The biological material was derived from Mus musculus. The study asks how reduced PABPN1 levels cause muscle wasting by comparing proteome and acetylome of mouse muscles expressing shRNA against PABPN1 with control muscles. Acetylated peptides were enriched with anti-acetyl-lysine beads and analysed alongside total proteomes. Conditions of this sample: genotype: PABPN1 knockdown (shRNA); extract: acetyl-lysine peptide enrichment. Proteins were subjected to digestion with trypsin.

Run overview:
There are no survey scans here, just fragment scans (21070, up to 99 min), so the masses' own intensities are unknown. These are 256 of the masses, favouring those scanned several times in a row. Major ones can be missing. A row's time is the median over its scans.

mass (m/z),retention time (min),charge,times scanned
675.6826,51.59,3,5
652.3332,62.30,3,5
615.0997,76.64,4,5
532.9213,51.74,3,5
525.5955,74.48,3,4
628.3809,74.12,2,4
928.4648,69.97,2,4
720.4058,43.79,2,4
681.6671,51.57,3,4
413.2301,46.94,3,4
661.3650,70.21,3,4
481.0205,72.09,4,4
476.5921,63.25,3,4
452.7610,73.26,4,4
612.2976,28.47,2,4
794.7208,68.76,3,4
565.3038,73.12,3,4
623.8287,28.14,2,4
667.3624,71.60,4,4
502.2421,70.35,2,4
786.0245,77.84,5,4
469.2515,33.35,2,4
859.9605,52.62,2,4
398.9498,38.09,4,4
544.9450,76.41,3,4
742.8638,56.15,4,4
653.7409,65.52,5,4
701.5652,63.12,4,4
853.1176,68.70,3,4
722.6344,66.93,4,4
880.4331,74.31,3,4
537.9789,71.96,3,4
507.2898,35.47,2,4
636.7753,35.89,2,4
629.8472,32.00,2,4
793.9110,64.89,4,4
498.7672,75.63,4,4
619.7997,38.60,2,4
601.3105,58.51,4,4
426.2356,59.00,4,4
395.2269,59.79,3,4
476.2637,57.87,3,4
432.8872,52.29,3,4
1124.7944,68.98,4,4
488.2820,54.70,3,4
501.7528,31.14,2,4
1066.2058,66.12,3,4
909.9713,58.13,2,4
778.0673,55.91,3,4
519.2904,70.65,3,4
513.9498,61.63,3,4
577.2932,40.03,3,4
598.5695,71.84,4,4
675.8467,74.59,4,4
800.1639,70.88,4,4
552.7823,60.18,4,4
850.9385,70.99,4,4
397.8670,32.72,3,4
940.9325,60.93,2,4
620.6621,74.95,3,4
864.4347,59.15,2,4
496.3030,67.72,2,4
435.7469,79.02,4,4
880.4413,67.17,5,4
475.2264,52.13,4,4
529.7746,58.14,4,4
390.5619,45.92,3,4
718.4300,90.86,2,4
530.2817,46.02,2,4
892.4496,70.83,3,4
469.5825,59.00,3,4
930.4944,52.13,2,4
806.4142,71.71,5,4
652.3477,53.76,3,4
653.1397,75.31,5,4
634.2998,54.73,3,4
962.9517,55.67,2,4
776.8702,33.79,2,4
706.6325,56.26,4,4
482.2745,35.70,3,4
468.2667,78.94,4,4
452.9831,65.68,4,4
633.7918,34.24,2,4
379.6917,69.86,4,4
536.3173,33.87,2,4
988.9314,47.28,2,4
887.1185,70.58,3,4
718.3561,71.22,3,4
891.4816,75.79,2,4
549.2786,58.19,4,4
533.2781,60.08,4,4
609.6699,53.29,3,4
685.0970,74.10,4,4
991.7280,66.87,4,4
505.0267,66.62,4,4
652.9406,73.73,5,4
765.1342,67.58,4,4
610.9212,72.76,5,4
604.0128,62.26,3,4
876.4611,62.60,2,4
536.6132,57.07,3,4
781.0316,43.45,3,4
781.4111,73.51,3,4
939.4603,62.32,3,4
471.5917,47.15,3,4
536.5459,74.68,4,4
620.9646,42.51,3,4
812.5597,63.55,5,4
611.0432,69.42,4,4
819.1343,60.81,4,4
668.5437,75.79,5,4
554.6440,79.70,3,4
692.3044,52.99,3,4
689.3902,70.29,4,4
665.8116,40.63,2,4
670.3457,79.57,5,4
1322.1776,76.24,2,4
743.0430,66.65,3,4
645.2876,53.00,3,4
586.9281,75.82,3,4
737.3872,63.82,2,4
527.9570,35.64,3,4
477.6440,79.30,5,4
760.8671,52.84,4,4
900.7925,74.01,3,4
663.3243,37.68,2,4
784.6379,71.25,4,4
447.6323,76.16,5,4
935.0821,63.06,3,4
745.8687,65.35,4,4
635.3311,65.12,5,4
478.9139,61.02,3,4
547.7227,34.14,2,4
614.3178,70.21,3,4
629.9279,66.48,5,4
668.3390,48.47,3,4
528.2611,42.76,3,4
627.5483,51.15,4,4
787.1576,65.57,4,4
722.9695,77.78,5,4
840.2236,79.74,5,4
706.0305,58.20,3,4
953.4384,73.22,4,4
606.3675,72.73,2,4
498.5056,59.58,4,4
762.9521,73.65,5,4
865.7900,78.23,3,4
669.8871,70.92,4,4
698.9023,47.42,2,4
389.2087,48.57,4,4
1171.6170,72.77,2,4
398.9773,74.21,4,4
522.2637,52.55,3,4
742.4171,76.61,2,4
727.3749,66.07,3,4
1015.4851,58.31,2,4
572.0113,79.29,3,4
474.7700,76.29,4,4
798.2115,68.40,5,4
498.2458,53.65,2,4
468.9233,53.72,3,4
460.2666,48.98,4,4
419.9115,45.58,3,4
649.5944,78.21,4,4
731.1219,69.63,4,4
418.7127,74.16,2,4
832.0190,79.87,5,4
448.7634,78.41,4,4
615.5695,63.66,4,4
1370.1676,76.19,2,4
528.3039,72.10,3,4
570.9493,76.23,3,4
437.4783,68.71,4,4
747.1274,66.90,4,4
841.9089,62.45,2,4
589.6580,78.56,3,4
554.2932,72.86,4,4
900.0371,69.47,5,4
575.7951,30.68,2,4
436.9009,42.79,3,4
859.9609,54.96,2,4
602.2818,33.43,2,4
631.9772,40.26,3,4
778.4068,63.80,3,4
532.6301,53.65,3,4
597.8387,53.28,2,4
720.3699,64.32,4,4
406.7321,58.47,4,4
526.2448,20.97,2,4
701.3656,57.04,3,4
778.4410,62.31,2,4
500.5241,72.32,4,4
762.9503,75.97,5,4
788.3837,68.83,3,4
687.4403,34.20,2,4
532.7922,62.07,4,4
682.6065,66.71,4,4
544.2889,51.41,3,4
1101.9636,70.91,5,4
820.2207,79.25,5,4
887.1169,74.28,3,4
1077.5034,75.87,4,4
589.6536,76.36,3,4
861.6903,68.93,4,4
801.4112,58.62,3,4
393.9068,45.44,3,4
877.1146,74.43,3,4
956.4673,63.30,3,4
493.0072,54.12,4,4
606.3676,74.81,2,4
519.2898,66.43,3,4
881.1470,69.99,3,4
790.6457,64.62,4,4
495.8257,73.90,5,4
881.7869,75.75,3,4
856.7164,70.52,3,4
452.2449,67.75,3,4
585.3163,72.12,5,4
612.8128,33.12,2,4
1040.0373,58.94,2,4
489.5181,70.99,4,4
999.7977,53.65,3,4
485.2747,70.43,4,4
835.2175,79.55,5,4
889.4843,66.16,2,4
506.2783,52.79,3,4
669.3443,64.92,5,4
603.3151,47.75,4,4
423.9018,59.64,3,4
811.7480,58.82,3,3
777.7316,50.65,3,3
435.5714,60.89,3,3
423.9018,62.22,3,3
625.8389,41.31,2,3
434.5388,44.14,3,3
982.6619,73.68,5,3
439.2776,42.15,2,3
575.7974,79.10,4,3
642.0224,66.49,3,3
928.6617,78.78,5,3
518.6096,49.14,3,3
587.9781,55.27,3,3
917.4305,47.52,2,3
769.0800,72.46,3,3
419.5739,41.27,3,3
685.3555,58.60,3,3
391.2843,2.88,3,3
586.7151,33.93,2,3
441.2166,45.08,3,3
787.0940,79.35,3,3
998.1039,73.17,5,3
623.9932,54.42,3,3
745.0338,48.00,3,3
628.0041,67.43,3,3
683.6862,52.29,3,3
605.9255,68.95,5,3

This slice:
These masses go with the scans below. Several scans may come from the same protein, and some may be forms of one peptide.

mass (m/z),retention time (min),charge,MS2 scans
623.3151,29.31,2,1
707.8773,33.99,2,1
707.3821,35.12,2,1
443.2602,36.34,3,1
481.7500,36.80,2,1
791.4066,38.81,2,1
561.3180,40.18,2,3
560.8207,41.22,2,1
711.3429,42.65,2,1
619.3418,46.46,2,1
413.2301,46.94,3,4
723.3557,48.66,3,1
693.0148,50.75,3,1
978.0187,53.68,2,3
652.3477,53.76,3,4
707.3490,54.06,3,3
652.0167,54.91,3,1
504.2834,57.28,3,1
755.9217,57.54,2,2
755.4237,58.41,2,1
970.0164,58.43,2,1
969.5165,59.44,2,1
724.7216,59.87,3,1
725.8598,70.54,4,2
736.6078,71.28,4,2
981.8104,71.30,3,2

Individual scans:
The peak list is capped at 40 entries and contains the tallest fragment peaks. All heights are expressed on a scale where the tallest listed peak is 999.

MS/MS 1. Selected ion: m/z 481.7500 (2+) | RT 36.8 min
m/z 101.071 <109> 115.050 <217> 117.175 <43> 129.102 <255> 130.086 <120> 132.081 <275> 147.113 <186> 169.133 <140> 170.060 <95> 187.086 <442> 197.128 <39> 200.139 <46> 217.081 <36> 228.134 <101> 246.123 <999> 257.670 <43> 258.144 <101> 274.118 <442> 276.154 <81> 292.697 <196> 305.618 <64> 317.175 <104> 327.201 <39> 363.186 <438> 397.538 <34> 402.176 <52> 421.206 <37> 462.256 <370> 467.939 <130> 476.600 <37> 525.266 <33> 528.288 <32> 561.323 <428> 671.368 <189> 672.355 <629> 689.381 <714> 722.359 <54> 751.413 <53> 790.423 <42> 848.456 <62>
Matches:
1) SWQVVSEK (confidence 99%)
Source protein: Titin (Ttn, A2ASS6)
Peak identities:
* 147.113 = y1 +K
* 276.154 = y2 +E
* 363.186 = y3 +S
* 462.256 = y4 +V
* 561.323 = y5 +V
* 689.381 = y6 +Q
* 274.118 = b2 +SW
* 402.176 = b3 +Q
* 129.102 = y1-H2O
* 130.086 = y1-NH3
* 258.144 = y2-H2O
* 671.368 = y6-H2O
* 672.355 = y6-NH3
* 246.123 = a2
* 200.139 = QV-CO internal
* 217.081 = SE internal
* 228.134 = QV internal
* 327.201 = QVV internal
* 101.071 = immonium Q

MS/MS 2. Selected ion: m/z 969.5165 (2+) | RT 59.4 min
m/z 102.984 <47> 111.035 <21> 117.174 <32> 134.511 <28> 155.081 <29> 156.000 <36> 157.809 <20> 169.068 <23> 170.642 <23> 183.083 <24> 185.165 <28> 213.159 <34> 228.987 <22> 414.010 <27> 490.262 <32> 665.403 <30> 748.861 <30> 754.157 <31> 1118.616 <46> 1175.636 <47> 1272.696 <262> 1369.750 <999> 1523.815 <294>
Matches:
1) VLDSPGPPGPITFK(+42.01)DVTR (confidence 90%)
Source protein: Titin (Ttn, A2ASS6)
Peak identities:
* 490.262 = y4
* 1118.616 = y9
* 1175.636 = y10 +G
* 1272.696 = y11 +P
* 1369.750 = y12 +P
* 1523.815 = y14 +PG
* 213.159 = b2 +VL
* 185.165 = a2
* 155.081 = PG internal

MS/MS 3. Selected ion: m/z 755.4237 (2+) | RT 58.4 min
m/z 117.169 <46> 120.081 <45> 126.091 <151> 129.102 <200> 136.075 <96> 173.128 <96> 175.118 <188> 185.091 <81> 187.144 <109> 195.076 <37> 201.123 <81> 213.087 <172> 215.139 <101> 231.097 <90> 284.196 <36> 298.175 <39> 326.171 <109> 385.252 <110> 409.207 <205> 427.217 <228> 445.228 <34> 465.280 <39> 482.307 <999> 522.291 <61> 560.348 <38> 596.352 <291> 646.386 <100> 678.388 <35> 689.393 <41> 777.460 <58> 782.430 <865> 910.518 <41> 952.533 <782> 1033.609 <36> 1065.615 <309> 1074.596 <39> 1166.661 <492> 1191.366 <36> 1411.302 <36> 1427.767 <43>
Matches:
1) ETITLK(+42.01)WNPPLR (confidence 99%)
Source protein: Titin (Ttn, A2ASS6)
Peak identities:
* 175.118 = y1 +R
* 385.252 = y3 +PL
* 482.307 = y4 +P
* 596.352 = y5 +N
* 782.430 = y6 +W
* 952.533 = y7 +K(+42.01)
* 1065.615 = y8 +L
* 1166.661 = y9 +T
* 231.097 = b2 +ET
* 445.228 = b4 +IT
* 465.280 = y4-NH3
* 213.087 = b2-H2O
* 326.171 = b3-H2O
* 427.217 = b4-H2O
* 187.144 = TI-CO internal
* 215.139 = TI internal
* 284.196 = LK(+42.01) internal
* 126.091 = immonium K(ac)-NH3

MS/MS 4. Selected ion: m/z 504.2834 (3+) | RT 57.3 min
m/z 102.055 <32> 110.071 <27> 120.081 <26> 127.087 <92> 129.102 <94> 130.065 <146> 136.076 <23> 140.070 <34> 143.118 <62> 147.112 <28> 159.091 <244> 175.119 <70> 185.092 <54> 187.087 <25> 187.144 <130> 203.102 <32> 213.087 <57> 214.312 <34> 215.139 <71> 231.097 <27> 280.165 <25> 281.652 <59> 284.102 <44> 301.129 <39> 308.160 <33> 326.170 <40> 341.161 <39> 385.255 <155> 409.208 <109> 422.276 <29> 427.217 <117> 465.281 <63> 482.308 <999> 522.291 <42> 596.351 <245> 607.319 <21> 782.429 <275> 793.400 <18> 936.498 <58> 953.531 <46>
Matches:
1) ETITLK(+42.01)WNPPLR with an M+1 precursor (confidence 99%)
Source protein: Titin (Ttn, A2ASS6)
Peak identities:
* 175.119 = y1 +R
* 385.255 = y3 +PL
* 482.308 = y4 +P
* 596.351 = y5 +N
* 782.429 = y6 +W
* 231.097 = b2 +ET
* 465.281 = y4-NH3
* 213.087 = b2-H2O
* 326.170 = b3-H2O
* 427.217 = b4-H2O
* 102.055 = a1
* 203.102 = a2
* 187.144 = TI-CO internal
* 215.139 = TI internal
* 301.129 = WN internal
* 143.118 = immonium K(ac)
* 159.091 = immonium W

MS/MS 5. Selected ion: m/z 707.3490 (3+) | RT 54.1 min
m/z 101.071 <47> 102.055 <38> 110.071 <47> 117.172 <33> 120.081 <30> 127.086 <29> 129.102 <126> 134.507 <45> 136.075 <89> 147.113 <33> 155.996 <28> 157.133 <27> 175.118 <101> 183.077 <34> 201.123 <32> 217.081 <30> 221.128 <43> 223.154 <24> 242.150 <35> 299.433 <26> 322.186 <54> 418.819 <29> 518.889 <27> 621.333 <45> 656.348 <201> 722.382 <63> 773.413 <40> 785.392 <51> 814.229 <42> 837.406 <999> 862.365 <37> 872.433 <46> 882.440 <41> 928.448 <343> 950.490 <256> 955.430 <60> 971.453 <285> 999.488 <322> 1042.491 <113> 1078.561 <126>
Matches:
1) TRYTVTDLQAGEEYK(+43.01)FR (confidence 90%)
Source protein: Titin (Ttn, A2ASS6)
Peak identities:
* 175.118 = y1 +R
* 322.186 = y2 +F
* 656.348 = y4 +YK(+43.01)
* 785.392 = y5 +E
* 971.453 = y7 +GE
* 1042.491 = y8 +A
* 621.333 = b5
* 722.382 = b6 +T
* 837.406 = b7 +D
* 950.490 = b8 +L
* 201.123 = TV internal
* 217.081 = TD internal
* 242.150 = LQ internal
* 101.071 = immonium Q
* 102.055 = immonium E
* 120.081 = immonium F
* 136.075 = immonium Y

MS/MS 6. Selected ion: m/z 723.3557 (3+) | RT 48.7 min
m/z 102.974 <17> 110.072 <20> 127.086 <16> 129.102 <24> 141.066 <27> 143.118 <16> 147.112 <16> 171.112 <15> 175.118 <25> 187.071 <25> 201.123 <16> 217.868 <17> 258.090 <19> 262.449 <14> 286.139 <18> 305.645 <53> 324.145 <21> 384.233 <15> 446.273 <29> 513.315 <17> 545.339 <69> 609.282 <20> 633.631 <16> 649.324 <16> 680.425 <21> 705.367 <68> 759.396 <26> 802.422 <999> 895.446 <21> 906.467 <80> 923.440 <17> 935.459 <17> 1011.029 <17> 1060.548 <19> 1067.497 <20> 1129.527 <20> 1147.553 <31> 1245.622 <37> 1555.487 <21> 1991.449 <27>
Matches:
1) ADLGDWHKVNTEPC(+57.02)VK(+42.01)TR (confidence 90%)
Source protein: Titin (Ttn, A2ASS6)
Peak identities:
* 175.118 = y1 +R
* 446.273 = y3 +K(+42.01)T
* 545.339 = y4 +V
* 705.367 = y5 +C(+57.02)
* 802.422 = y6 +P
* 1245.622 = y10
* 187.071 = b2 +AD
* 923.440 = b8
* 1129.527 = y9-NH3
* 895.446 = a8
* 171.112 = LG internal
* 258.090 = PC(+57.02) internal
* 286.139 = DLG internal
* 324.145 = WH internal
* 110.072 = immonium H
* 143.118 = immonium K(ac)

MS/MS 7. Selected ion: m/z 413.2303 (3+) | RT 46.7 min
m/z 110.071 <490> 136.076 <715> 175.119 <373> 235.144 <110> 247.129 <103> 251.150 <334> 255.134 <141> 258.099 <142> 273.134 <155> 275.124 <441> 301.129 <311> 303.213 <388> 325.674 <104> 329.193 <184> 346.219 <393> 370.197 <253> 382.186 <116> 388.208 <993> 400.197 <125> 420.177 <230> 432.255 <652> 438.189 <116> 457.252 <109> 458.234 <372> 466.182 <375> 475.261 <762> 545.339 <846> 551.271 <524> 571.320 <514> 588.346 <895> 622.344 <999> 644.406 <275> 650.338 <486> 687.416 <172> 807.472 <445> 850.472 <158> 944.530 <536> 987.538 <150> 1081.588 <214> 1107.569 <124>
Matches:
1) IHHYVIEK(+43.01)R (confidence 90%)
Source protein: Titin (Ttn, A2ASS6)
Peak identities:
* 175.119 = y1 +R
* 346.219 = y2 +K(+43.01)
* 475.261 = y3 +E
* 588.346 = y4 +I
* 687.416 = y5 +V
* 850.472 = y6 +Y
* 987.538 = y7 +H
* 251.150 = b2 +IH
* 388.208 = b3 +H
* 551.271 = b4 +Y
* 650.338 = b5 +V
* 325.674 = b5++
* 329.193 = y2-NH3
* 457.252 = y3-H2O
* 458.234 = y3-NH3
* 571.320 = y4-NH3
* 1107.569 = y8-NH3
* 370.197 = b3-H2O
* 622.344 = a5
* 247.129 = HH-CO internal
* 273.134 = HY-CO internal
* 275.124 = HH internal
* 301.129 = HY internal
* 400.197 = HYV internal
* 438.189 = HHY internal
* 110.071 = immonium H
* 136.076 = immonium Y

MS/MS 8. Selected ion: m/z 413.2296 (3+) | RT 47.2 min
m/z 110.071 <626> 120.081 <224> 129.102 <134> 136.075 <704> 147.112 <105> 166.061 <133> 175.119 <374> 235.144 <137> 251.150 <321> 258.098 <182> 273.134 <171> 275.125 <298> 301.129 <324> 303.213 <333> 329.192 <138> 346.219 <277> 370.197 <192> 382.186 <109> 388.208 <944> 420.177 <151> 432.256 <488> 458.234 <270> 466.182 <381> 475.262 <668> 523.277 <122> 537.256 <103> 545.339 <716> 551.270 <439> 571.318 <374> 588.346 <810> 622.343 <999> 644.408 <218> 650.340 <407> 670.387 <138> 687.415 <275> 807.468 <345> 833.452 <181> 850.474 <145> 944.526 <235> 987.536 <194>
Same precursor as scan 7 and at about the same time. Recurring here: that scan's b5, y1, y2, y3, y4, y5, y6 and y7.
Matches:
1) IHHYVIEK(+43.01)R (confidence 90%)
Source protein: Titin (Ttn, A2ASS6)
Peak identities:
* 175.119 = y1 +R
* 346.219 = y2 +K(+43.01)
* 475.262 = y3 +E
* 588.346 = y4 +I
* 687.415 = y5 +V
* 850.474 = y6 +Y
* 987.536 = y7 +H
* 251.150 = b2 +IH
* 388.208 = b3 +H
* 551.270 = b4 +Y
* 650.340 = b5 +V
* 329.192 = y2-NH3
* 458.234 = y3-NH3
* 571.318 = y4-NH3
* 670.387 = y5-NH3
* 833.452 = y6-NH3
* 370.197 = b3-H2O
* 523.277 = b8-H2O++
* 622.343 = a5
* 273.134 = HY-CO internal
* 275.125 = HH internal
* 301.129 = HY internal
* 537.256 = HHYV internal
* 110.071 = immonium H
* 136.075 = immonium Y

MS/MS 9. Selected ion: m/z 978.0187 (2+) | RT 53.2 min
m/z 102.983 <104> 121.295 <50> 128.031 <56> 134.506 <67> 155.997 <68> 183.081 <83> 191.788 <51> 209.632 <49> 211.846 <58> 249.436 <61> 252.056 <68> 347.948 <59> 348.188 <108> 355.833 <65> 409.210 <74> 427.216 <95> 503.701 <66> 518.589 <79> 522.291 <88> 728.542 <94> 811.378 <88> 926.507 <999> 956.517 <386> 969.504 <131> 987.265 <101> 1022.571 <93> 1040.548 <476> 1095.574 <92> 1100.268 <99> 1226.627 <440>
Matches:
1) ETITLK(+42.01)WNPPLRDGGSK with an M+1 precursor (confidence 90%)
Source protein: Titin (Ttn, A2ASS6)
Peak identities:
* 348.188 = y4
* 926.507 = y9
* 1040.548 = y10 +N
* 1226.627 = y11 +W
* 427.216 = b4-H2O

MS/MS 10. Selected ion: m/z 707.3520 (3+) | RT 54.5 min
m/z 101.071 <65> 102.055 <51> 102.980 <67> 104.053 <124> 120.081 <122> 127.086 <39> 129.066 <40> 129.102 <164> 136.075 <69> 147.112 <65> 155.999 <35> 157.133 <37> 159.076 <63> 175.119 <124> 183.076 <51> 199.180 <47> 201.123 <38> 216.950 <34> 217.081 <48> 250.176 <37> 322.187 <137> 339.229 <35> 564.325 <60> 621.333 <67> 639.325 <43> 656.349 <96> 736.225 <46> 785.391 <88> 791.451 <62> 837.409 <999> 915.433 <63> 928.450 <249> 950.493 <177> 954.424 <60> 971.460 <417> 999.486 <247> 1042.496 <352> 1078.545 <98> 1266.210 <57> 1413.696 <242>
Same precursor as scan 5 and at about the same time. Recurring here: scan 5's b7, b8, y1, y2, y4, y5, y7 and y8.
Matches:
1) TRYTVTDLQAGEEYK(+43.01)FR (confidence 90%)
Source protein: Titin (Ttn, A2ASS6)
Peak identities:
* 175.119 = y1 +R
* 322.187 = y2 +F
* 656.349 = y4 +YK(+43.01)
* 785.391 = y5 +E
* 971.460 = y7 +GE
* 1042.496 = y8 +A
* 621.333 = b5
* 837.409 = b7 +TD
* 950.493 = b8 +L
* 1078.545 = b9 +Q
* 639.325 = y4-NH3
* 954.424 = y7-NH3
* 129.066 = AG internal
* 201.123 = TV internal
* 217.081 = TD internal
* 101.071 = immonium Q
* 102.055 = immonium E
* 120.081 = immonium F
* 136.075 = immonium Y

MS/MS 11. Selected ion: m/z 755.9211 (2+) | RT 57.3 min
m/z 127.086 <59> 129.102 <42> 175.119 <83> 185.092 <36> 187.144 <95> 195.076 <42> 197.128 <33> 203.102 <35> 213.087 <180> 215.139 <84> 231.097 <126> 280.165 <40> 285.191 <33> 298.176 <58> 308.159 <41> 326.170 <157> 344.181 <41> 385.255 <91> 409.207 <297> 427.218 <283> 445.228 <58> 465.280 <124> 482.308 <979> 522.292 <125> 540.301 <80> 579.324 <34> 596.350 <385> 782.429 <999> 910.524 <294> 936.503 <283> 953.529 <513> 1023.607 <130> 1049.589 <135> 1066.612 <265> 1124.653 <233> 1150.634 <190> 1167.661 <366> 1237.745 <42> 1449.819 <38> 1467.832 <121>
Against scan 3, this peptide measures about 0.99 Da heavier. The peaks in common include scan 3's b2, b4, y1, y3, y4, y5 and y6. Moved by the same mass: that scan's y7 to 953.529, y8 to 1066.612, y9 to 1167.661.
Matches:
1) ETITLK(+43.01)WNPPLR (confidence 90%)
Source protein: Titin (Ttn, A2ASS6)
Peak identities:
* 175.119 = y1 +R
* 385.255 = y3 +PL
* 482.308 = y4 +P
* 596.350 = y5 +N
* 782.429 = y6 +W
* 953.529 = y7 +K(+43.01)
* 1066.612 = y8 +L
* 1167.661 = y9 +T
* 231.097 = b2 +ET
* 344.181 = b3 +I
* 445.228 = b4 +T
* 465.280 = y4-NH3
* 579.324 = y5-NH3
* 936.503 = y7-NH3
* 1049.589 = y8-NH3
* 1150.634 = y9-NH3
* 213.087 = b2-H2O
* 326.170 = b3-H2O
* 427.218 = b4-H2O
* 540.301 = b5-H2O
* 203.102 = a2
* 187.144 = TI-CO internal
* 197.128 = TI-H2O internal
* 215.139 = TI internal
* 285.191 = LK(+43.01) internal

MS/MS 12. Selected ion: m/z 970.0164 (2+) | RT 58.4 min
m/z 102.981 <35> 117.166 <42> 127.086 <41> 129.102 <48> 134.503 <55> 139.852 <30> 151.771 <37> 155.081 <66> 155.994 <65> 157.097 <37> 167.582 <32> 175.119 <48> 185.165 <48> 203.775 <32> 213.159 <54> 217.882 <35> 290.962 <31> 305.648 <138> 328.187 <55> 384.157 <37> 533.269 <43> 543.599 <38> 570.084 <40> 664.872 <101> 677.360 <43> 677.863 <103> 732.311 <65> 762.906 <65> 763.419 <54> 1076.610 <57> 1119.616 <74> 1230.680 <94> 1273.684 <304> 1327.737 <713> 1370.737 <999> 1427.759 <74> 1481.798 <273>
Matches:
1) VLDSPGPPGPITFK(+43.01)DVTR (confidence 30%)
Source protein: Titin (Ttn, A2ASS6), if the peptide is right
Peak identities:
* 175.119 = y1 +R
* 1119.616 = y9
* 1273.684 = y11 +PG
* 1370.737 = y12 +P
* 1427.759 = y13 +G
* 762.906 = y14++ +P
* 213.159 = b2 +VL
* 328.187 = b3 +D
* 677.360 = y12-NH3++
* 185.165 = a2
* 127.086 = PG-CO internal
* 155.081 = PG internal
* 533.269 = FK(+43.01)DV internal

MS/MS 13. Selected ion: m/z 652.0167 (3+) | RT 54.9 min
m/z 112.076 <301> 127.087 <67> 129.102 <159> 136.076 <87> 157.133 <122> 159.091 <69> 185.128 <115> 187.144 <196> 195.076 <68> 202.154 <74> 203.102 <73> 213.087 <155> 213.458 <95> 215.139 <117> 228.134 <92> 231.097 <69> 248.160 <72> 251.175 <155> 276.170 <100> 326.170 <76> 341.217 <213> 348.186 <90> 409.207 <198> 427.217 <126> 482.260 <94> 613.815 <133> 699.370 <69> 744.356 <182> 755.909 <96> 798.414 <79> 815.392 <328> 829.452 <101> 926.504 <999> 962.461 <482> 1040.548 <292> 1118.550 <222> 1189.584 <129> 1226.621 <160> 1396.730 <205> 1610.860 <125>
Relative to scan 3, the neutral mass is about 444.20 Da heavier. The peaks in common include scan 3's b2. Shifted by that mass: that scan's y3 to 829.452 (y8 here), y4 to 926.504 (y9 here), y5 to 1040.548 (y10 here), y6 to 1226.621 (y11 here), y7 to 1396.730 (y12 here).
Matches:
1) ETITLK(+42.01)WNPPLRDGGSK (confidence 99%)
Source protein: Titin (Ttn, A2ASS6)
Peak identities:
* 348.186 = y4
* 829.452 = y8
* 926.504 = y9 +P
* 1040.548 = y10 +N
* 1226.621 = y11 +W
* 613.815 = y11++
* 1396.730 = y12 +K(+42.01)
* 1610.860 = y14 +TL
* 231.097 = b2 +ET
* 129.102 = y1-H2O
* 213.087 = b2-H2O
* 326.170 = b3-H2O
* 427.217 = b4-H2O
* 203.102 = a2
* 187.144 = TI-CO internal
* 215.139 = TI internal
* 159.091 = immonium W

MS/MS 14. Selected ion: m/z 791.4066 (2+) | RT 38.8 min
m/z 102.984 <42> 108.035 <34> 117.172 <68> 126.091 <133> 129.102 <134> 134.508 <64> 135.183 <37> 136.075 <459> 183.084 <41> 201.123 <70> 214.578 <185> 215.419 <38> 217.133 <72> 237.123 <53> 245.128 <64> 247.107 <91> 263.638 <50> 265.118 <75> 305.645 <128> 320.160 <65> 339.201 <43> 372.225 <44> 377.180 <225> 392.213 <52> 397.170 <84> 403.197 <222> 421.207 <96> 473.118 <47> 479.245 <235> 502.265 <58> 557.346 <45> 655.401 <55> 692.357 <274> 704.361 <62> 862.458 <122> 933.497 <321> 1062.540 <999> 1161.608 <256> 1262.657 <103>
Matches:
1) GVYTVEAK(+42.01)NVSGSTK (confidence 99%)
Source protein: Titin (Ttn, A2ASS6)
Peak identities:
* 392.213 = y4
* 479.245 = y5 +S
* 692.357 = y7 +NV
* 862.458 = y8 +K(+42.01)
* 933.497 = y9 +A
* 1062.540 = y10 +E
* 1161.608 = y11 +V
* 1262.657 = y12 +T
* 320.160 = b3 +GVY
* 421.207 = b4 +T
* 704.361 = y13-H2O++
* 403.197 = b4-H2O
* 502.265 = b5-H2O
* 129.102 = a2
* 201.123 = TV internal
* 237.123 = YT-CO internal
* 247.107 = YT-H2O internal
* 265.118 = YT internal
* 126.091 = immonium K(ac)-NH3
* 136.075 = immonium Y

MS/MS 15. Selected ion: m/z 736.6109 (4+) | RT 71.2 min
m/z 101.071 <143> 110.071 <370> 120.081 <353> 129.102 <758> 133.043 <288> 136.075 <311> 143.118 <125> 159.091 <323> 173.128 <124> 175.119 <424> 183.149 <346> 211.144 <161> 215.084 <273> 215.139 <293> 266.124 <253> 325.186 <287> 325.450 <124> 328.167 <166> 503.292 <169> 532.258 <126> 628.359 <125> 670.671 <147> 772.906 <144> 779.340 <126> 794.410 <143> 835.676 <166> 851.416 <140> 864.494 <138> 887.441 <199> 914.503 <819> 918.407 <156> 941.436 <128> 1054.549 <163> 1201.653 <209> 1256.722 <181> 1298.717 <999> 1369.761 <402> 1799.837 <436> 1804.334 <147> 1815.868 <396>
Matches:
1) MTLWWEAPLNDGC(+57.02)APVTHYIIEK(+43.01)R (confidence 35%)
Source protein: Titin (Ttn, A2ASS6), if the peptide is right
Peak identities:
* 175.119 = y1 +R
* 159.091 = y3+++ +EK(+43.01)
* 864.494 = y6 +YII
* 1201.653 = y9 +VTH
* 1298.717 = y10 +P
* 1369.761 = y11 +A
* 851.416 = y14++ +DGC(+57.02)
* 1815.868 = y15 +N
* 532.258 = b4
* 918.407 = b7 +WEA
* 215.084 = b2-H2O
* 328.167 = b3-H2O
* 183.149 = PL-CO internal
* 211.144 = PL internal
* 215.139 = TL internal
* 325.186 = PLN internal
* 110.071 = immonium H
* 133.043 = immonium C(cam)
* 136.075 = immonium Y

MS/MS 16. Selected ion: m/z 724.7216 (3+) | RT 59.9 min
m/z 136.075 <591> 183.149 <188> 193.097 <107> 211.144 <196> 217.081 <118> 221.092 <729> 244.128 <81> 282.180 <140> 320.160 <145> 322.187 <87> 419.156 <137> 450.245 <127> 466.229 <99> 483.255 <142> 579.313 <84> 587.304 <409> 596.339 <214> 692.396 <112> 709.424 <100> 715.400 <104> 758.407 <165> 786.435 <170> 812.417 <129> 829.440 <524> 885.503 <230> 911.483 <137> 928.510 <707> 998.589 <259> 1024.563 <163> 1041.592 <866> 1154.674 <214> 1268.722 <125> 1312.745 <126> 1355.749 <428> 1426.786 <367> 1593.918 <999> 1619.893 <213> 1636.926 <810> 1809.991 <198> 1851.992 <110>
Matches:
1) YGVSEPLASNIIVAK(+43.01)HQFR (confidence 90%)
Source protein: Titin (Ttn, A2ASS6)
Peak identities:
* 322.187 = y2 +FR
* 450.245 = y3 +Q
* 587.304 = y4 +H
* 758.407 = y5 +K(+43.01)
* 829.440 = y6 +A
* 928.510 = y7 +V
* 1041.592 = y8 +I
* 1154.674 = y9 +I
* 1268.722 = y10 +N
* 1355.749 = y11 +S
* 1426.786 = y12 +A
* 1636.926 = y14 +PL
* 221.092 = b2 +YG
* 320.160 = b3 +V
* 812.417 = y6-NH3
* 911.483 = y7-NH3
* 1024.563 = y8-NH3
* 1619.893 = y14-NH3
* 193.097 = a2
* 183.149 = PL-CO internal
* 211.144 = PL internal
* 217.081 = SE internal
* 244.128 = GVS internal
* 282.180 = PLA internal
* 483.255 = PLASN internal
* 596.339 = PLASNI internal
* 136.075 = immonium Y

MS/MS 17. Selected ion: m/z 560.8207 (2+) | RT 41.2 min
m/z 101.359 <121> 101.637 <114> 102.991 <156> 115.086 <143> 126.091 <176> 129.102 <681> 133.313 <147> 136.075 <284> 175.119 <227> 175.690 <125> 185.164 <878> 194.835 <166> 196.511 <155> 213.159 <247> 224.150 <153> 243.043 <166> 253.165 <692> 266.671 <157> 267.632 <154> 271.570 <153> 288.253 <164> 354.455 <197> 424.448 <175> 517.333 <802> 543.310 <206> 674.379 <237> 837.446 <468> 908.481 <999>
Matches:
1) IVAYSIEK(+42.01)R (confidence 98%)
Source protein: Titin (Ttn, A2ASS6)
Peak identities:
* 175.119 = y1 +R
* 674.379 = y5
* 837.446 = y6 +Y
* 908.481 = y7 +A
* 213.159 = b2 +IV
* 185.164 = a2
* 126.091 = immonium K(ac)-NH3
* 136.075 = immonium Y

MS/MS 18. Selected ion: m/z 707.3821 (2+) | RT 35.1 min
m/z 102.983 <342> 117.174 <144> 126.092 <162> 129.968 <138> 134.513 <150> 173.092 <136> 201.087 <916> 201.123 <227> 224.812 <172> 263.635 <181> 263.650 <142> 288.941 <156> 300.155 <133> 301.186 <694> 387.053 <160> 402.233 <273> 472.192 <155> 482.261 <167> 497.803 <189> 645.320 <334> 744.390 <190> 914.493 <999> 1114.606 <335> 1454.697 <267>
Matches:
1) AEVTVK(+42.01)VQDTPGK (confidence 99%)
Source protein: Titin (Ttn, A2ASS6)
Peak identities:
* 301.186 = y3 +PGK
* 402.233 = y4 +T
* 645.320 = y6 +QD
* 744.390 = y7 +V
* 914.493 = y8 +K(+42.01)
* 1114.606 = y10 +TV
* 201.087 = b2 +AE
* 300.155 = b3 +V
* 482.261 = b5-H2O
* 173.092 = a2
* 201.123 = VT internal
* 126.092 = immonium K(ac)-NH3

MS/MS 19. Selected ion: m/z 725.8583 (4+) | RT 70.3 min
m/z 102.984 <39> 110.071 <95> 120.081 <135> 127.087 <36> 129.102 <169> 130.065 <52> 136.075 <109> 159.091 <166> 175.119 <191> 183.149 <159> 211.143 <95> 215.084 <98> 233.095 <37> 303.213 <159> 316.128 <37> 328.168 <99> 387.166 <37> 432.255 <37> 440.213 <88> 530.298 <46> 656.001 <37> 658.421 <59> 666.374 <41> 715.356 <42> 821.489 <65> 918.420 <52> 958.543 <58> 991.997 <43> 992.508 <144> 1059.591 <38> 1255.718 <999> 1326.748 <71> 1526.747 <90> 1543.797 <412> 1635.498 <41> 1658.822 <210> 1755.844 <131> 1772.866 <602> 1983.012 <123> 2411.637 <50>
Matches:
1) MTLWWEAPLNDGC(+57.02)APVTHYIIEKR (confidence 99%)
Source protein: Titin (Ttn, A2ASS6)
Peak identities:
* 175.119 = y1 +R
* 303.213 = y2 +K
* 432.255 = y3 +E
* 658.421 = y5 +II
* 821.489 = y6 +Y
* 958.543 = y7 +H
* 1059.591 = y8 +T
* 530.298 = y8++
* 1255.718 = y10 +PV
* 1326.748 = y11 +A
* 1543.797 = y13 +GC(+57.02)
* 1658.822 = y14 +D
* 1772.866 = y15 +N
* 1983.012 = y17 +PL
* 991.997 = y17++
* 233.095 = b2 +MT
* 918.420 = b7
* 1755.844 = y15-NH3
* 215.084 = b2-H2O
* 328.168 = b3-H2O
* 183.149 = PL-CO internal
* 211.143 = PL internal
* 316.128 = WE internal
* 387.166 = WEA internal
* 440.213 = PLND internal
* 110.071 = immonium H
* 136.075 = immonium Y
* 159.091 = immonium W

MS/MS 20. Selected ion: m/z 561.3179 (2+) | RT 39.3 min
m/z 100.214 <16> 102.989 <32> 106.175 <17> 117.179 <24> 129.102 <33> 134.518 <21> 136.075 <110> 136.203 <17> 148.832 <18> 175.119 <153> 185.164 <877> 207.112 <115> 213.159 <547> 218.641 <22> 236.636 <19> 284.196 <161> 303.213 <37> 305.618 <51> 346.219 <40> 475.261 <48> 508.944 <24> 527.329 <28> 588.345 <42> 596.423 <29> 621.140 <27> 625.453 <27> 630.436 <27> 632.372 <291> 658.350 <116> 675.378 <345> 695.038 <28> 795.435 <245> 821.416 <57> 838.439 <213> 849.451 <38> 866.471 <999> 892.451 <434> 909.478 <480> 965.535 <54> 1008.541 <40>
Relative to scan 17, the neutral mass is about 0.99 Da heavier. The peaks in common include scan 17's b2 and y1. Shifted by that mass: that scan's y5 to 675.378, y6 to 838.439, y7 to 909.478.
Matches:
1) IVAYSIEK(+43.01)R (confidence 90%)
Source protein: Titin (Ttn, A2ASS6)
Peak identities:
* 175.119 = y1 +R
* 346.219 = y2 +K(+43.01)
* 475.261 = y3 +E
* 588.345 = y4 +I
* 675.378 = y5 +S
* 838.439 = y6 +Y
* 909.478 = y7 +A
* 1008.541 = y8 +V
* 213.159 = b2 +IV
* 284.196 = b3 +A
* 658.350 = y5-NH3
* 821.416 = y6-NH3
* 892.451 = y7-NH3
* 185.164 = a2
* 136.075 = immonium Y

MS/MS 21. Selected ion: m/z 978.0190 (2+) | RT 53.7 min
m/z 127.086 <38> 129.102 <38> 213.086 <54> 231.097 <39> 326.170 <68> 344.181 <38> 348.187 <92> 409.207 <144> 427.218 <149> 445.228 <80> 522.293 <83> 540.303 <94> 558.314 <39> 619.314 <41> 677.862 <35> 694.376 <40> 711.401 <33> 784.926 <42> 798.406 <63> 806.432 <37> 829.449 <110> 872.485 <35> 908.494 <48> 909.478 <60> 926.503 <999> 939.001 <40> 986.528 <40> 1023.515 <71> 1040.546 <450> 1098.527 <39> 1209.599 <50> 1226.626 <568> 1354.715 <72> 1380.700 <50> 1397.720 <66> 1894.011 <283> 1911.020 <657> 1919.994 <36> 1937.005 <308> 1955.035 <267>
Against scan 11, the neutral mass is about 444.20 Da heavier. Recurring here: that scan's b2, b3 and b4. Moved by the same mass: scan 11's y1 to 619.314 (y6 here), y3 to 829.449 (y8 here), y4 to 926.503 (y9 here), y5 to 1040.546 (y10 here), y6 to 1226.626 (y11 here).
Matches:
1) ETITLK(+43.01)WNPPLRDGGSK (confidence 90%)
Source protein: Titin (Ttn, A2ASS6)
Peak identities:
* 348.187 = y4
* 619.314 = y6 +RD
* 829.449 = y8 +PL
* 926.503 = y9 +P
* 1040.546 = y10 +N
* 1226.626 = y11 +W
* 1397.720 = y12 +K(+43.01)
* 806.432 = y14++ +TL
* 231.097 = b2 +ET
* 344.181 = b3 +I
* 445.228 = b4 +T
* 558.314 = b5 +L
* 129.102 = y1-H2O
* 908.494 = y9-H2O
* 909.478 = y9-NH3
* 1023.515 = y10-NH3
* 1209.599 = y11-NH3
* 1380.700 = y12-NH3
* 213.086 = b2-H2O
* 326.170 = b3-H2O
* 427.218 = b4-H2O
* 540.303 = b5-H2O
* 711.401 = b6-H2O
* 1955.035 = p

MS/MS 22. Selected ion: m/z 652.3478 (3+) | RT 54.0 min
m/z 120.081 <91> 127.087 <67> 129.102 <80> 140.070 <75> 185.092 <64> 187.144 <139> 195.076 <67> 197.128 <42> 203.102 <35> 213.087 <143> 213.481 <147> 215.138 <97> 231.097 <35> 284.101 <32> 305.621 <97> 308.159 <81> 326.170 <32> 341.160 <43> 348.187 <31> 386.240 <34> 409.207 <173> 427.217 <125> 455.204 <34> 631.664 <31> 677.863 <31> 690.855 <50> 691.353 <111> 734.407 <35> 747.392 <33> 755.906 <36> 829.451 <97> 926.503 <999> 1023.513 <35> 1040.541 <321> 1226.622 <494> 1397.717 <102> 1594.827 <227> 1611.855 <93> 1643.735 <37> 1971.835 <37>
The same neutral mass as scan 21, at another charge and at about the same time. The peaks in common include scan 21's b2, y4, y8, y9, y10, y11 and y12.
Matches:
1) ETITLK(+43.01)WNPPLRDGGSK (confidence 90%)
Source protein: Titin (Ttn, A2ASS6)
Peak identities:
* 348.187 = y4
* 829.451 = y8
* 926.503 = y9 +P
* 1040.541 = y10 +N
* 1226.622 = y11 +W
* 1397.717 = y12 +K(+43.01)
* 755.906 = y13++ +L
* 1611.855 = y14 +T
* 231.097 = b2 +ET
* 129.102 = y1-H2O
* 1023.513 = y10-NH3
* 690.855 = y12-NH3++
* 747.392 = y13-NH3++
* 1594.827 = y14-NH3
* 213.087 = b2-H2O
* 326.170 = b3-H2O
* 427.217 = b4-H2O
* 203.102 = a2
* 187.144 = TI-CO internal
* 197.128 = TI-H2O internal
* 215.138 = TI internal
* 386.240 = TLK(+43.01) internal

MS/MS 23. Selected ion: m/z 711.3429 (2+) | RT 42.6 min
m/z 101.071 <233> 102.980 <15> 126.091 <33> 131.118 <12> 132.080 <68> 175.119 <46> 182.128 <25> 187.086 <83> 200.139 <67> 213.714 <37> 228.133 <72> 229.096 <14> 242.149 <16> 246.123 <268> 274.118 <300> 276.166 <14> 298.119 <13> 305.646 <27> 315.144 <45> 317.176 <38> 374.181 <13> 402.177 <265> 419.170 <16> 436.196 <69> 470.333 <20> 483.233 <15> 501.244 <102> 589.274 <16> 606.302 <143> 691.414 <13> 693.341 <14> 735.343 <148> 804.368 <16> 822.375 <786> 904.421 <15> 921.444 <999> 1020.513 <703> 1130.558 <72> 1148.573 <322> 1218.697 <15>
Relative to scan 1, this peptide measures about 459.19 Da heavier. Recurring here: that scan's b2 and b3. Moved by the same mass: scan 1's y1 to 606.302 (y4 here), y2 to 735.343 (y5 here), y3 to 822.375 (y6 here), y4 to 921.444 (y7 here), y5 to 1020.513 (y8 here).
Matches:
1) SWQVVSEK(+42.01)C(+57.02)TR (confidence 99%)
Source protein: Titin (Ttn, A2ASS6)
Peak identities:
* 175.119 = y1 +R
* 276.166 = y2 +T
* 436.196 = y3 +C(+57.02)
* 606.302 = y4 +K(+42.01)
* 735.343 = y5 +E
* 822.375 = y6 +S
* 921.444 = y7 +V
* 1020.513 = y8 +V
* 1148.573 = y9 +Q
* 274.118 = b2 +SW
* 402.177 = b3 +Q
* 501.244 = b4 +V
* 419.170 = y3-NH3
* 589.274 = y4-NH3
* 804.368 = y6-H2O
* 904.421 = y7-NH3
* 1130.558 = y9-H2O
* 483.233 = b4-H2O
* 246.123 = a2
* 374.181 = a3
* 200.139 = QV-CO internal
* 228.133 = QV internal
* 315.144 = WQ internal
* 101.071 = immonium Q
* 126.091 = immonium K(ac)-NH3

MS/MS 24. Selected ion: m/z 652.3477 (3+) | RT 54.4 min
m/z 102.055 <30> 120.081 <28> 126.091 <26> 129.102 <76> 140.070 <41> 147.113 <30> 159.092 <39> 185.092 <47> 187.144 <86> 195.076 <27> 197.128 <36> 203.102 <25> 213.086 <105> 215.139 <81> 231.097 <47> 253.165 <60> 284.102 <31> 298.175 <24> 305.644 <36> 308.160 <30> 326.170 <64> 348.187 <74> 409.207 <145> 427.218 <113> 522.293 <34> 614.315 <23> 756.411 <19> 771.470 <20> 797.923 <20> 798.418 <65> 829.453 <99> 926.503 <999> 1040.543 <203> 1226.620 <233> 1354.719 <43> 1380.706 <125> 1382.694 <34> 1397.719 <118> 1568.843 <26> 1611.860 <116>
Matches:
1) ETITLK(+42.01)WNPPLRDGGSK with an M+1 precursor (confidence 85%)
Source protein: Titin (Ttn, A2ASS6)
Peak identities:
* 147.113 = y1 +K
* 348.187 = y4 +GGS
* 829.453 = y8
* 926.503 = y9 +P
* 1040.543 = y10 +N
* 1226.620 = y11 +W
* 231.097 = b2 +ET
* 129.102 = y1-H2O
* 213.086 = b2-H2O
* 326.170 = b3-H2O
* 427.218 = b4-H2O
* 102.055 = a1
* 203.102 = a2
* 187.144 = TI-CO internal
* 197.128 = TI-H2O internal
* 215.139 = TI internal
* 126.091 = immonium K(ac)-NH3
* 159.092 = immonium W

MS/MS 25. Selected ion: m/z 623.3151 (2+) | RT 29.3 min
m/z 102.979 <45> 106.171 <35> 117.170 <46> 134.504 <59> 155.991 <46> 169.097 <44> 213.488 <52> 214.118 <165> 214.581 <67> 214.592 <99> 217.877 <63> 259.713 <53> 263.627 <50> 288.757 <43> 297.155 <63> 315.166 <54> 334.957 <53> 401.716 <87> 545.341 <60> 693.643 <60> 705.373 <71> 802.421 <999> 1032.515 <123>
Compared with scan 6, the neutral mass is about 922.43 Da lighter. Recurring here: scan 6's y4, y5 and y6.
Matches:
1) VNTEPC(+57.02)VK(+42.01)TR (confidence 99%)
Source protein: Titin (Ttn, A2ASS6)
Peak identities:
* 545.341 = y4
* 705.373 = y5 +C(+57.02)
* 802.421 = y6 +P
* 401.716 = y6++
* 1032.515 = y8 +TE
* 214.118 = b2 +VN
* 315.166 = b3 +T
* 297.155 = b3-H2O

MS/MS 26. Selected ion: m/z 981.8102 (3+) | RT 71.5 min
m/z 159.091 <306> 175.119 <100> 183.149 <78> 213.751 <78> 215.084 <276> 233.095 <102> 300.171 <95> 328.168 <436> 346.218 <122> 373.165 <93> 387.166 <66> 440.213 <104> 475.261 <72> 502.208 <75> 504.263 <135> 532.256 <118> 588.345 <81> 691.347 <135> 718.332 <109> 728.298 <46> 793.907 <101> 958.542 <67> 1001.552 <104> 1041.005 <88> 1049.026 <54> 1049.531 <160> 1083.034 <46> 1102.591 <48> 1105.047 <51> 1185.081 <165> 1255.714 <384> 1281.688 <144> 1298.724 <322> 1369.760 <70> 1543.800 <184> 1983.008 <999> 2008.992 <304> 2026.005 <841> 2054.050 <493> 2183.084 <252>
Compared with scan 19, the neutral mass is about 43.00 Da heavier. Shared peaks include scan 19's b2 and y1. Shifted by that mass: that scan's y2 to 346.218, y3 to 475.261, y7 to 1001.552, y8 to 1102.591, y10 to 1298.724.
Matches:
1) MTLWWEAPLNDGC(+57.02)APVTHYIIEK(+43.01)R (confidence 90%)
Source protein: Titin (Ttn, A2ASS6)
Peak identities:
* 175.119 = y1 +R
* 346.218 = y2 +K(+43.01)
* 475.261 = y3 +E
* 588.345 = y4 +I
* 1001.552 = y7 +HYI
* 1102.591 = y8 +T
* 1298.724 = y10 +PV
* 1369.760 = y11 +A
* 793.907 = y13++ +GC(+57.02)
* 2026.005 = y17
* 1049.026 = y18++ +A
* 233.095 = b2 +MT
* 532.256 = b4 +LW
* 718.332 = b5 +W
* 1281.688 = y10-NH3
* 2008.992 = y17-NH3
* 1105.047 = y19-NH3++
* 215.084 = b2-H2O
* 328.168 = b3-H2O
* 504.263 = a4
* 300.171 = LW internal
* 373.165 = WW internal
* 387.166 = WEA internal
* 440.213 = PLND internal
* 502.208 = WWE internal
* 159.091 = immonium W

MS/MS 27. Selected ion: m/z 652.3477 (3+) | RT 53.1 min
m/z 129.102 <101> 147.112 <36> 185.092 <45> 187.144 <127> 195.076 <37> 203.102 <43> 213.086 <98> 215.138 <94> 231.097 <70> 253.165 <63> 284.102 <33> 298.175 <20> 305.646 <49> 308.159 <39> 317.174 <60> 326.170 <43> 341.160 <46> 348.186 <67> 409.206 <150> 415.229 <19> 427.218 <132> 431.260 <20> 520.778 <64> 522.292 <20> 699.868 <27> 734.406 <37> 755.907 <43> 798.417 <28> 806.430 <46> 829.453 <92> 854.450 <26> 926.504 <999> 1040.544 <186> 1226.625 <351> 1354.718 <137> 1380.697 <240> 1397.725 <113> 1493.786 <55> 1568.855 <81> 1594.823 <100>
The same precursor as scan 22. Shared peaks include that scan's b2, y4, y8, y9, y10, y11, y12 and y13++.
Matches:
1) ETITLK(+43.01)WNPPLRDGGSK (confidence 90%)
Source protein: Titin (Ttn, A2ASS6)
Peak identities:
* 147.112 = y1 +K
* 348.186 = y4 +GGS
* 829.453 = y8
* 415.229 = y8++
* 926.504 = y9 +P
* 1040.544 = y10 +N
* 520.778 = y10++
* 1226.625 = y11 +W
* 1397.725 = y12 +K(+43.01)
* 755.907 = y13++ +L
* 806.430 = y14++ +T
* 231.097 = b2 +ET
* 129.102 = y1-H2O
* 1380.697 = y12-NH3
* 1493.786 = y13-NH3
* 1594.823 = y14-NH3
* 213.086 = b2-H2O
* 326.170 = b3-H2O
* 427.218 = b4-H2O
* 203.102 = a2
* 187.144 = TI-CO internal
* 215.138 = TI internal

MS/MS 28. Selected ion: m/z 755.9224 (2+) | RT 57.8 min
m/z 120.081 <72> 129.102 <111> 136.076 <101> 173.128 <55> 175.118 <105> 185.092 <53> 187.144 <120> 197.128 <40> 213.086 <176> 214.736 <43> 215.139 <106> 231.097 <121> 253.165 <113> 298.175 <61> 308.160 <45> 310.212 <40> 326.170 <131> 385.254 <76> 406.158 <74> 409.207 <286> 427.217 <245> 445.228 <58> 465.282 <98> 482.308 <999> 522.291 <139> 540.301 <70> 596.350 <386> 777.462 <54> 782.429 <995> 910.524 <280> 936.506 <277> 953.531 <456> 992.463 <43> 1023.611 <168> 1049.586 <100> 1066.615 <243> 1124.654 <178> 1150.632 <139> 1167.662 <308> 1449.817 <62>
The same precursor as scan 11 and at about the same time. Shared peaks include scan 11's y1, y3, y4, y5, y6, y7, y8 and y9.
Matches:
1) ETITLK(+43.01)WNPPLR (confidence 90%)
Source protein: Titin (Ttn, A2ASS6)
Peak identities:
* 175.118 = y1 +R
* 385.254 = y3 +PL
* 482.308 = y4 +P
* 596.350 = y5 +N
* 782.429 = y6 +W
* 953.531 = y7 +K(+43.01)
* 1066.615 = y8 +L
* 1167.662 = y9 +T
* 231.097 = b2 +ET
* 445.228 = b4 +IT
* 465.282 = y4-NH3
* 936.506 = y7-NH3
* 1049.586 = y8-NH3
* 1150.632 = y9-NH3
* 213.086 = b2-H2O
* 326.170 = b3-H2O
* 427.217 = b4-H2O
* 540.301 = b5-H2O
* 187.144 = TI-CO internal
* 197.128 = TI-H2O internal
* 215.139 = TI internal

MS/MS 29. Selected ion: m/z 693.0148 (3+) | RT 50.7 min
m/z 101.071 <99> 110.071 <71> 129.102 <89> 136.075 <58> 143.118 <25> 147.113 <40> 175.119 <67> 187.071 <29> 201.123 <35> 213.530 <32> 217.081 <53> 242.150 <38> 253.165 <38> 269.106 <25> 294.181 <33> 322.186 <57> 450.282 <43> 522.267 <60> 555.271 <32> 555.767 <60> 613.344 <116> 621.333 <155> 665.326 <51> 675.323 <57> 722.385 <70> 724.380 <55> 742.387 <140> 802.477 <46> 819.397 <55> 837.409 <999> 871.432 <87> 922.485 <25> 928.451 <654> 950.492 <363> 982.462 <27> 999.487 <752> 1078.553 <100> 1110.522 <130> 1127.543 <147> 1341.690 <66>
Relative to scan 5, the neutral mass is about 43.00 Da lighter. Recurring here: that scan's b5, b6, b7, b8, y1 and y2. Shifted by that mass: scan 5's y4 to 613.344, y5 to 742.387, y7 to 928.451, y8 to 999.487.
Matches:
1) TRYTVTDLQAGEEYKFR (confidence 99%)
Source protein: Titin (Ttn, A2ASS6)
Peak identities:
* 175.119 = y1 +R
* 322.186 = y2 +F
* 450.282 = y3 +K
* 613.344 = y4 +Y
* 742.387 = y5 +E
* 871.432 = y6 +E
* 928.451 = y7 +G
* 999.487 = y8 +A
* 1127.543 = y9 +Q
* 522.267 = b4
* 621.333 = b5 +V
* 722.385 = b6 +T
* 837.409 = b7 +D
* 950.492 = b8 +L
* 1078.553 = b9 +Q
* 724.380 = y5-H2O
* 982.462 = y8-NH3
* 1110.522 = y9-NH3
* 555.271 = y9-H2O++
* 555.767 = y9-NH3++
* 819.397 = b7-H2O
* 187.071 = GE internal
* 201.123 = TV internal
* 217.081 = TD internal
* 242.150 = LQ internal
* 101.071 = immonium Q
* 136.075 = immonium Y

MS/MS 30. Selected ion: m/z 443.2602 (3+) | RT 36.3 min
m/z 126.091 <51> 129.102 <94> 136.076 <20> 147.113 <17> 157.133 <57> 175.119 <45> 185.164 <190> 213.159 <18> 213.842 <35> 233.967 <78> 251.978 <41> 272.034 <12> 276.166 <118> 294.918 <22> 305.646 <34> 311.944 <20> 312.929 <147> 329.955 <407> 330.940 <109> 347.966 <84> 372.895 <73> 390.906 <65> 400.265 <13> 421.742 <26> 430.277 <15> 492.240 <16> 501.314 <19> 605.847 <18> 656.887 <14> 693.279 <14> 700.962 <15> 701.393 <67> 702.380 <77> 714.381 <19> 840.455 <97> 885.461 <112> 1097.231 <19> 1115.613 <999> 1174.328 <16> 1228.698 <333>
Matches:
1) VISK(+42.01)RPISETR (confidence 98%)
Source protein: Titin (Ttn, A2ASS6)
Peak identities:
* 175.119 = y1 +R
* 276.166 = y2 +T
* 492.240 = y4 +SE
* 702.380 = y6 +PI
* 1115.613 = y9 +SK(+42.01)R
* 1228.698 = y10 +I
* 213.159 = b2 +VI
* 605.847 = y10-H2O++
* 185.164 = a2
* 126.091 = immonium K(ac)-NH3

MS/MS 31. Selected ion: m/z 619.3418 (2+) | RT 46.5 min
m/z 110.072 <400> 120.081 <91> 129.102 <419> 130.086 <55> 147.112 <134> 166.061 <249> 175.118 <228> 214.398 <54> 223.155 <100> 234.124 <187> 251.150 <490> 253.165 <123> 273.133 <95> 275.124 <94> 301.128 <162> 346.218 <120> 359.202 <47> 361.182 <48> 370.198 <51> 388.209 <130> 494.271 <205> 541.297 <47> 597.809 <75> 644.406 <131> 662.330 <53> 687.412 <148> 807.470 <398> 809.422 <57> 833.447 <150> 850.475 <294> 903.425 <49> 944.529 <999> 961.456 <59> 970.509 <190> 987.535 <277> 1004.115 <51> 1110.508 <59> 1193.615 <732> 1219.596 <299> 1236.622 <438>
Same neutral mass as scan 7, in a different charge state and at about the same time. The peaks in common include that scan's b2, b3, y1, y2, y5, y6 and y7.
Matches:
1) IHHYVIEK(+43.01)R (confidence 90%)
Source protein: Titin (Ttn, A2ASS6)
Peak identities:
* 175.118 = y1 +R
* 346.218 = y2 +K(+43.01)
* 687.412 = y5 +VIE
* 850.475 = y6 +Y
* 987.535 = y7 +H
* 494.271 = y7++
* 251.150 = b2 +IH
* 388.209 = b3 +H
* 833.447 = y6-NH3
* 970.509 = y7-NH3
* 370.198 = b3-H2O
* 223.155 = a2
* 110.072 = immonium H

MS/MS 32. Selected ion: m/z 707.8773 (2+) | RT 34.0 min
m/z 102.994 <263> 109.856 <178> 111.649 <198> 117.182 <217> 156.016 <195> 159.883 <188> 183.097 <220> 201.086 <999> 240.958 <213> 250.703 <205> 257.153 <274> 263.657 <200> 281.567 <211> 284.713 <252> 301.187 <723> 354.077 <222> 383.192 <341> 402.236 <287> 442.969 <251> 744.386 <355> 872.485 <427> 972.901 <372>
Matches:
1) AEVTVK(+42.01)VQDTPGK with an M+1 precursor (confidence 75%)
Source protein: Titin (Ttn, A2ASS6), if the peptide is right
Peak identities:
* 301.187 = y3 +PGK
* 402.236 = y4 +T
* 744.386 = y7 +VQD
* 201.086 = b2 +AE
* 383.192 = b4-H2O

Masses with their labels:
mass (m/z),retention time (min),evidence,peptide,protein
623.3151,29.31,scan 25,VNTEPC(+57.02)VK(+42.01)TR,Ttn
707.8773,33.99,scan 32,AEVTVK(+42.01)VQDTPGK with an M+1 precursor (uncertain),"Ttn, if the peptide is right"
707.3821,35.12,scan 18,AEVTVK(+42.01)VQDTPGK,Ttn
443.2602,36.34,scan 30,VISK(+42.01)RPISETR,Ttn
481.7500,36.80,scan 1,SWQVVSEK,Ttn
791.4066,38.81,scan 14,GVYTVEAK(+42.01)NVSGSTK,Ttn
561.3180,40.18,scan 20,IVAYSIEK(+43.01)R,Ttn
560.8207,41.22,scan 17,IVAYSIEK(+42.01)R,Ttn
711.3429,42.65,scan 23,SWQVVSEK(+42.01)C(+57.02)TR,Ttn
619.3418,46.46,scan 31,IHHYVIEK(+43.01)R,Ttn
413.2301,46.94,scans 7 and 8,IHHYVIEK(+43.01)R,Ttn
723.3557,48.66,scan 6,ADLGDWHKVNTEPC(+57.02)VK(+42.01)TR,Ttn
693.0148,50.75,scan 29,TRYTVTDLQAGEEYKFR,Ttn
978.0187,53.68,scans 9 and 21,ETITLK(+43.01)WNPPLRDGGSK,Ttn
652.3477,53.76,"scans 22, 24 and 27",ETITLK(+43.01)WNPPLRDGGSK,Ttn
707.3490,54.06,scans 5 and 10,TRYTVTDLQAGEEYK(+43.01)FR,Ttn
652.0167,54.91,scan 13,ETITLK(+42.01)WNPPLRDGGSK,Ttn
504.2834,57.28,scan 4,ETITLK(+42.01)WNPPLR with an M+1 precursor,Ttn
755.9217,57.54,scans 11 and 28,ETITLK(+43.01)WNPPLR,Ttn
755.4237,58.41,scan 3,ETITLK(+42.01)WNPPLR,Ttn
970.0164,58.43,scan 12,VLDSPGPPGPITFK(+43.01)DVTR (only a guess),"Ttn, if the peptide is right"
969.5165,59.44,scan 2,VLDSPGPPGPITFK(+42.01)DVTR,Ttn
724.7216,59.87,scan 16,YGVSEPLASNIIVAK(+43.01)HQFR,Ttn
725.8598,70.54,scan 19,MTLWWEAPLNDGC(+57.02)APVTHYIIEKR,Ttn
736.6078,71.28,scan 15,MTLWWEAPLNDGC(+57.02)APVTHYIIEK(+43.01)R (only a guess),"Ttn, if the peptide is right"
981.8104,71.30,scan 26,MTLWWEAPLNDGC(+57.02)APVTHYIIEK(+43.01)R,Ttn

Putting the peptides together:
- Scans 1, 2, 3, 4, 5, 6, 7, 8, 9, 10, 11, 13, 14, 16, 17, 18, 19, 20, 21, 22, 23, 24, 25, 26, 27, 28, 29, 30 and 31: 15 peptides of Titin (Ttn, A2ASS6). These scans cover residues 29526-29544, 29658-29683, 29816-29843, 29858-29881, 29990-30000, 30084-30116, 30234-30251, 30269-30277 and 30283-30293 of its 35213 residues. Scans 12, 15 and 32 may belong here too.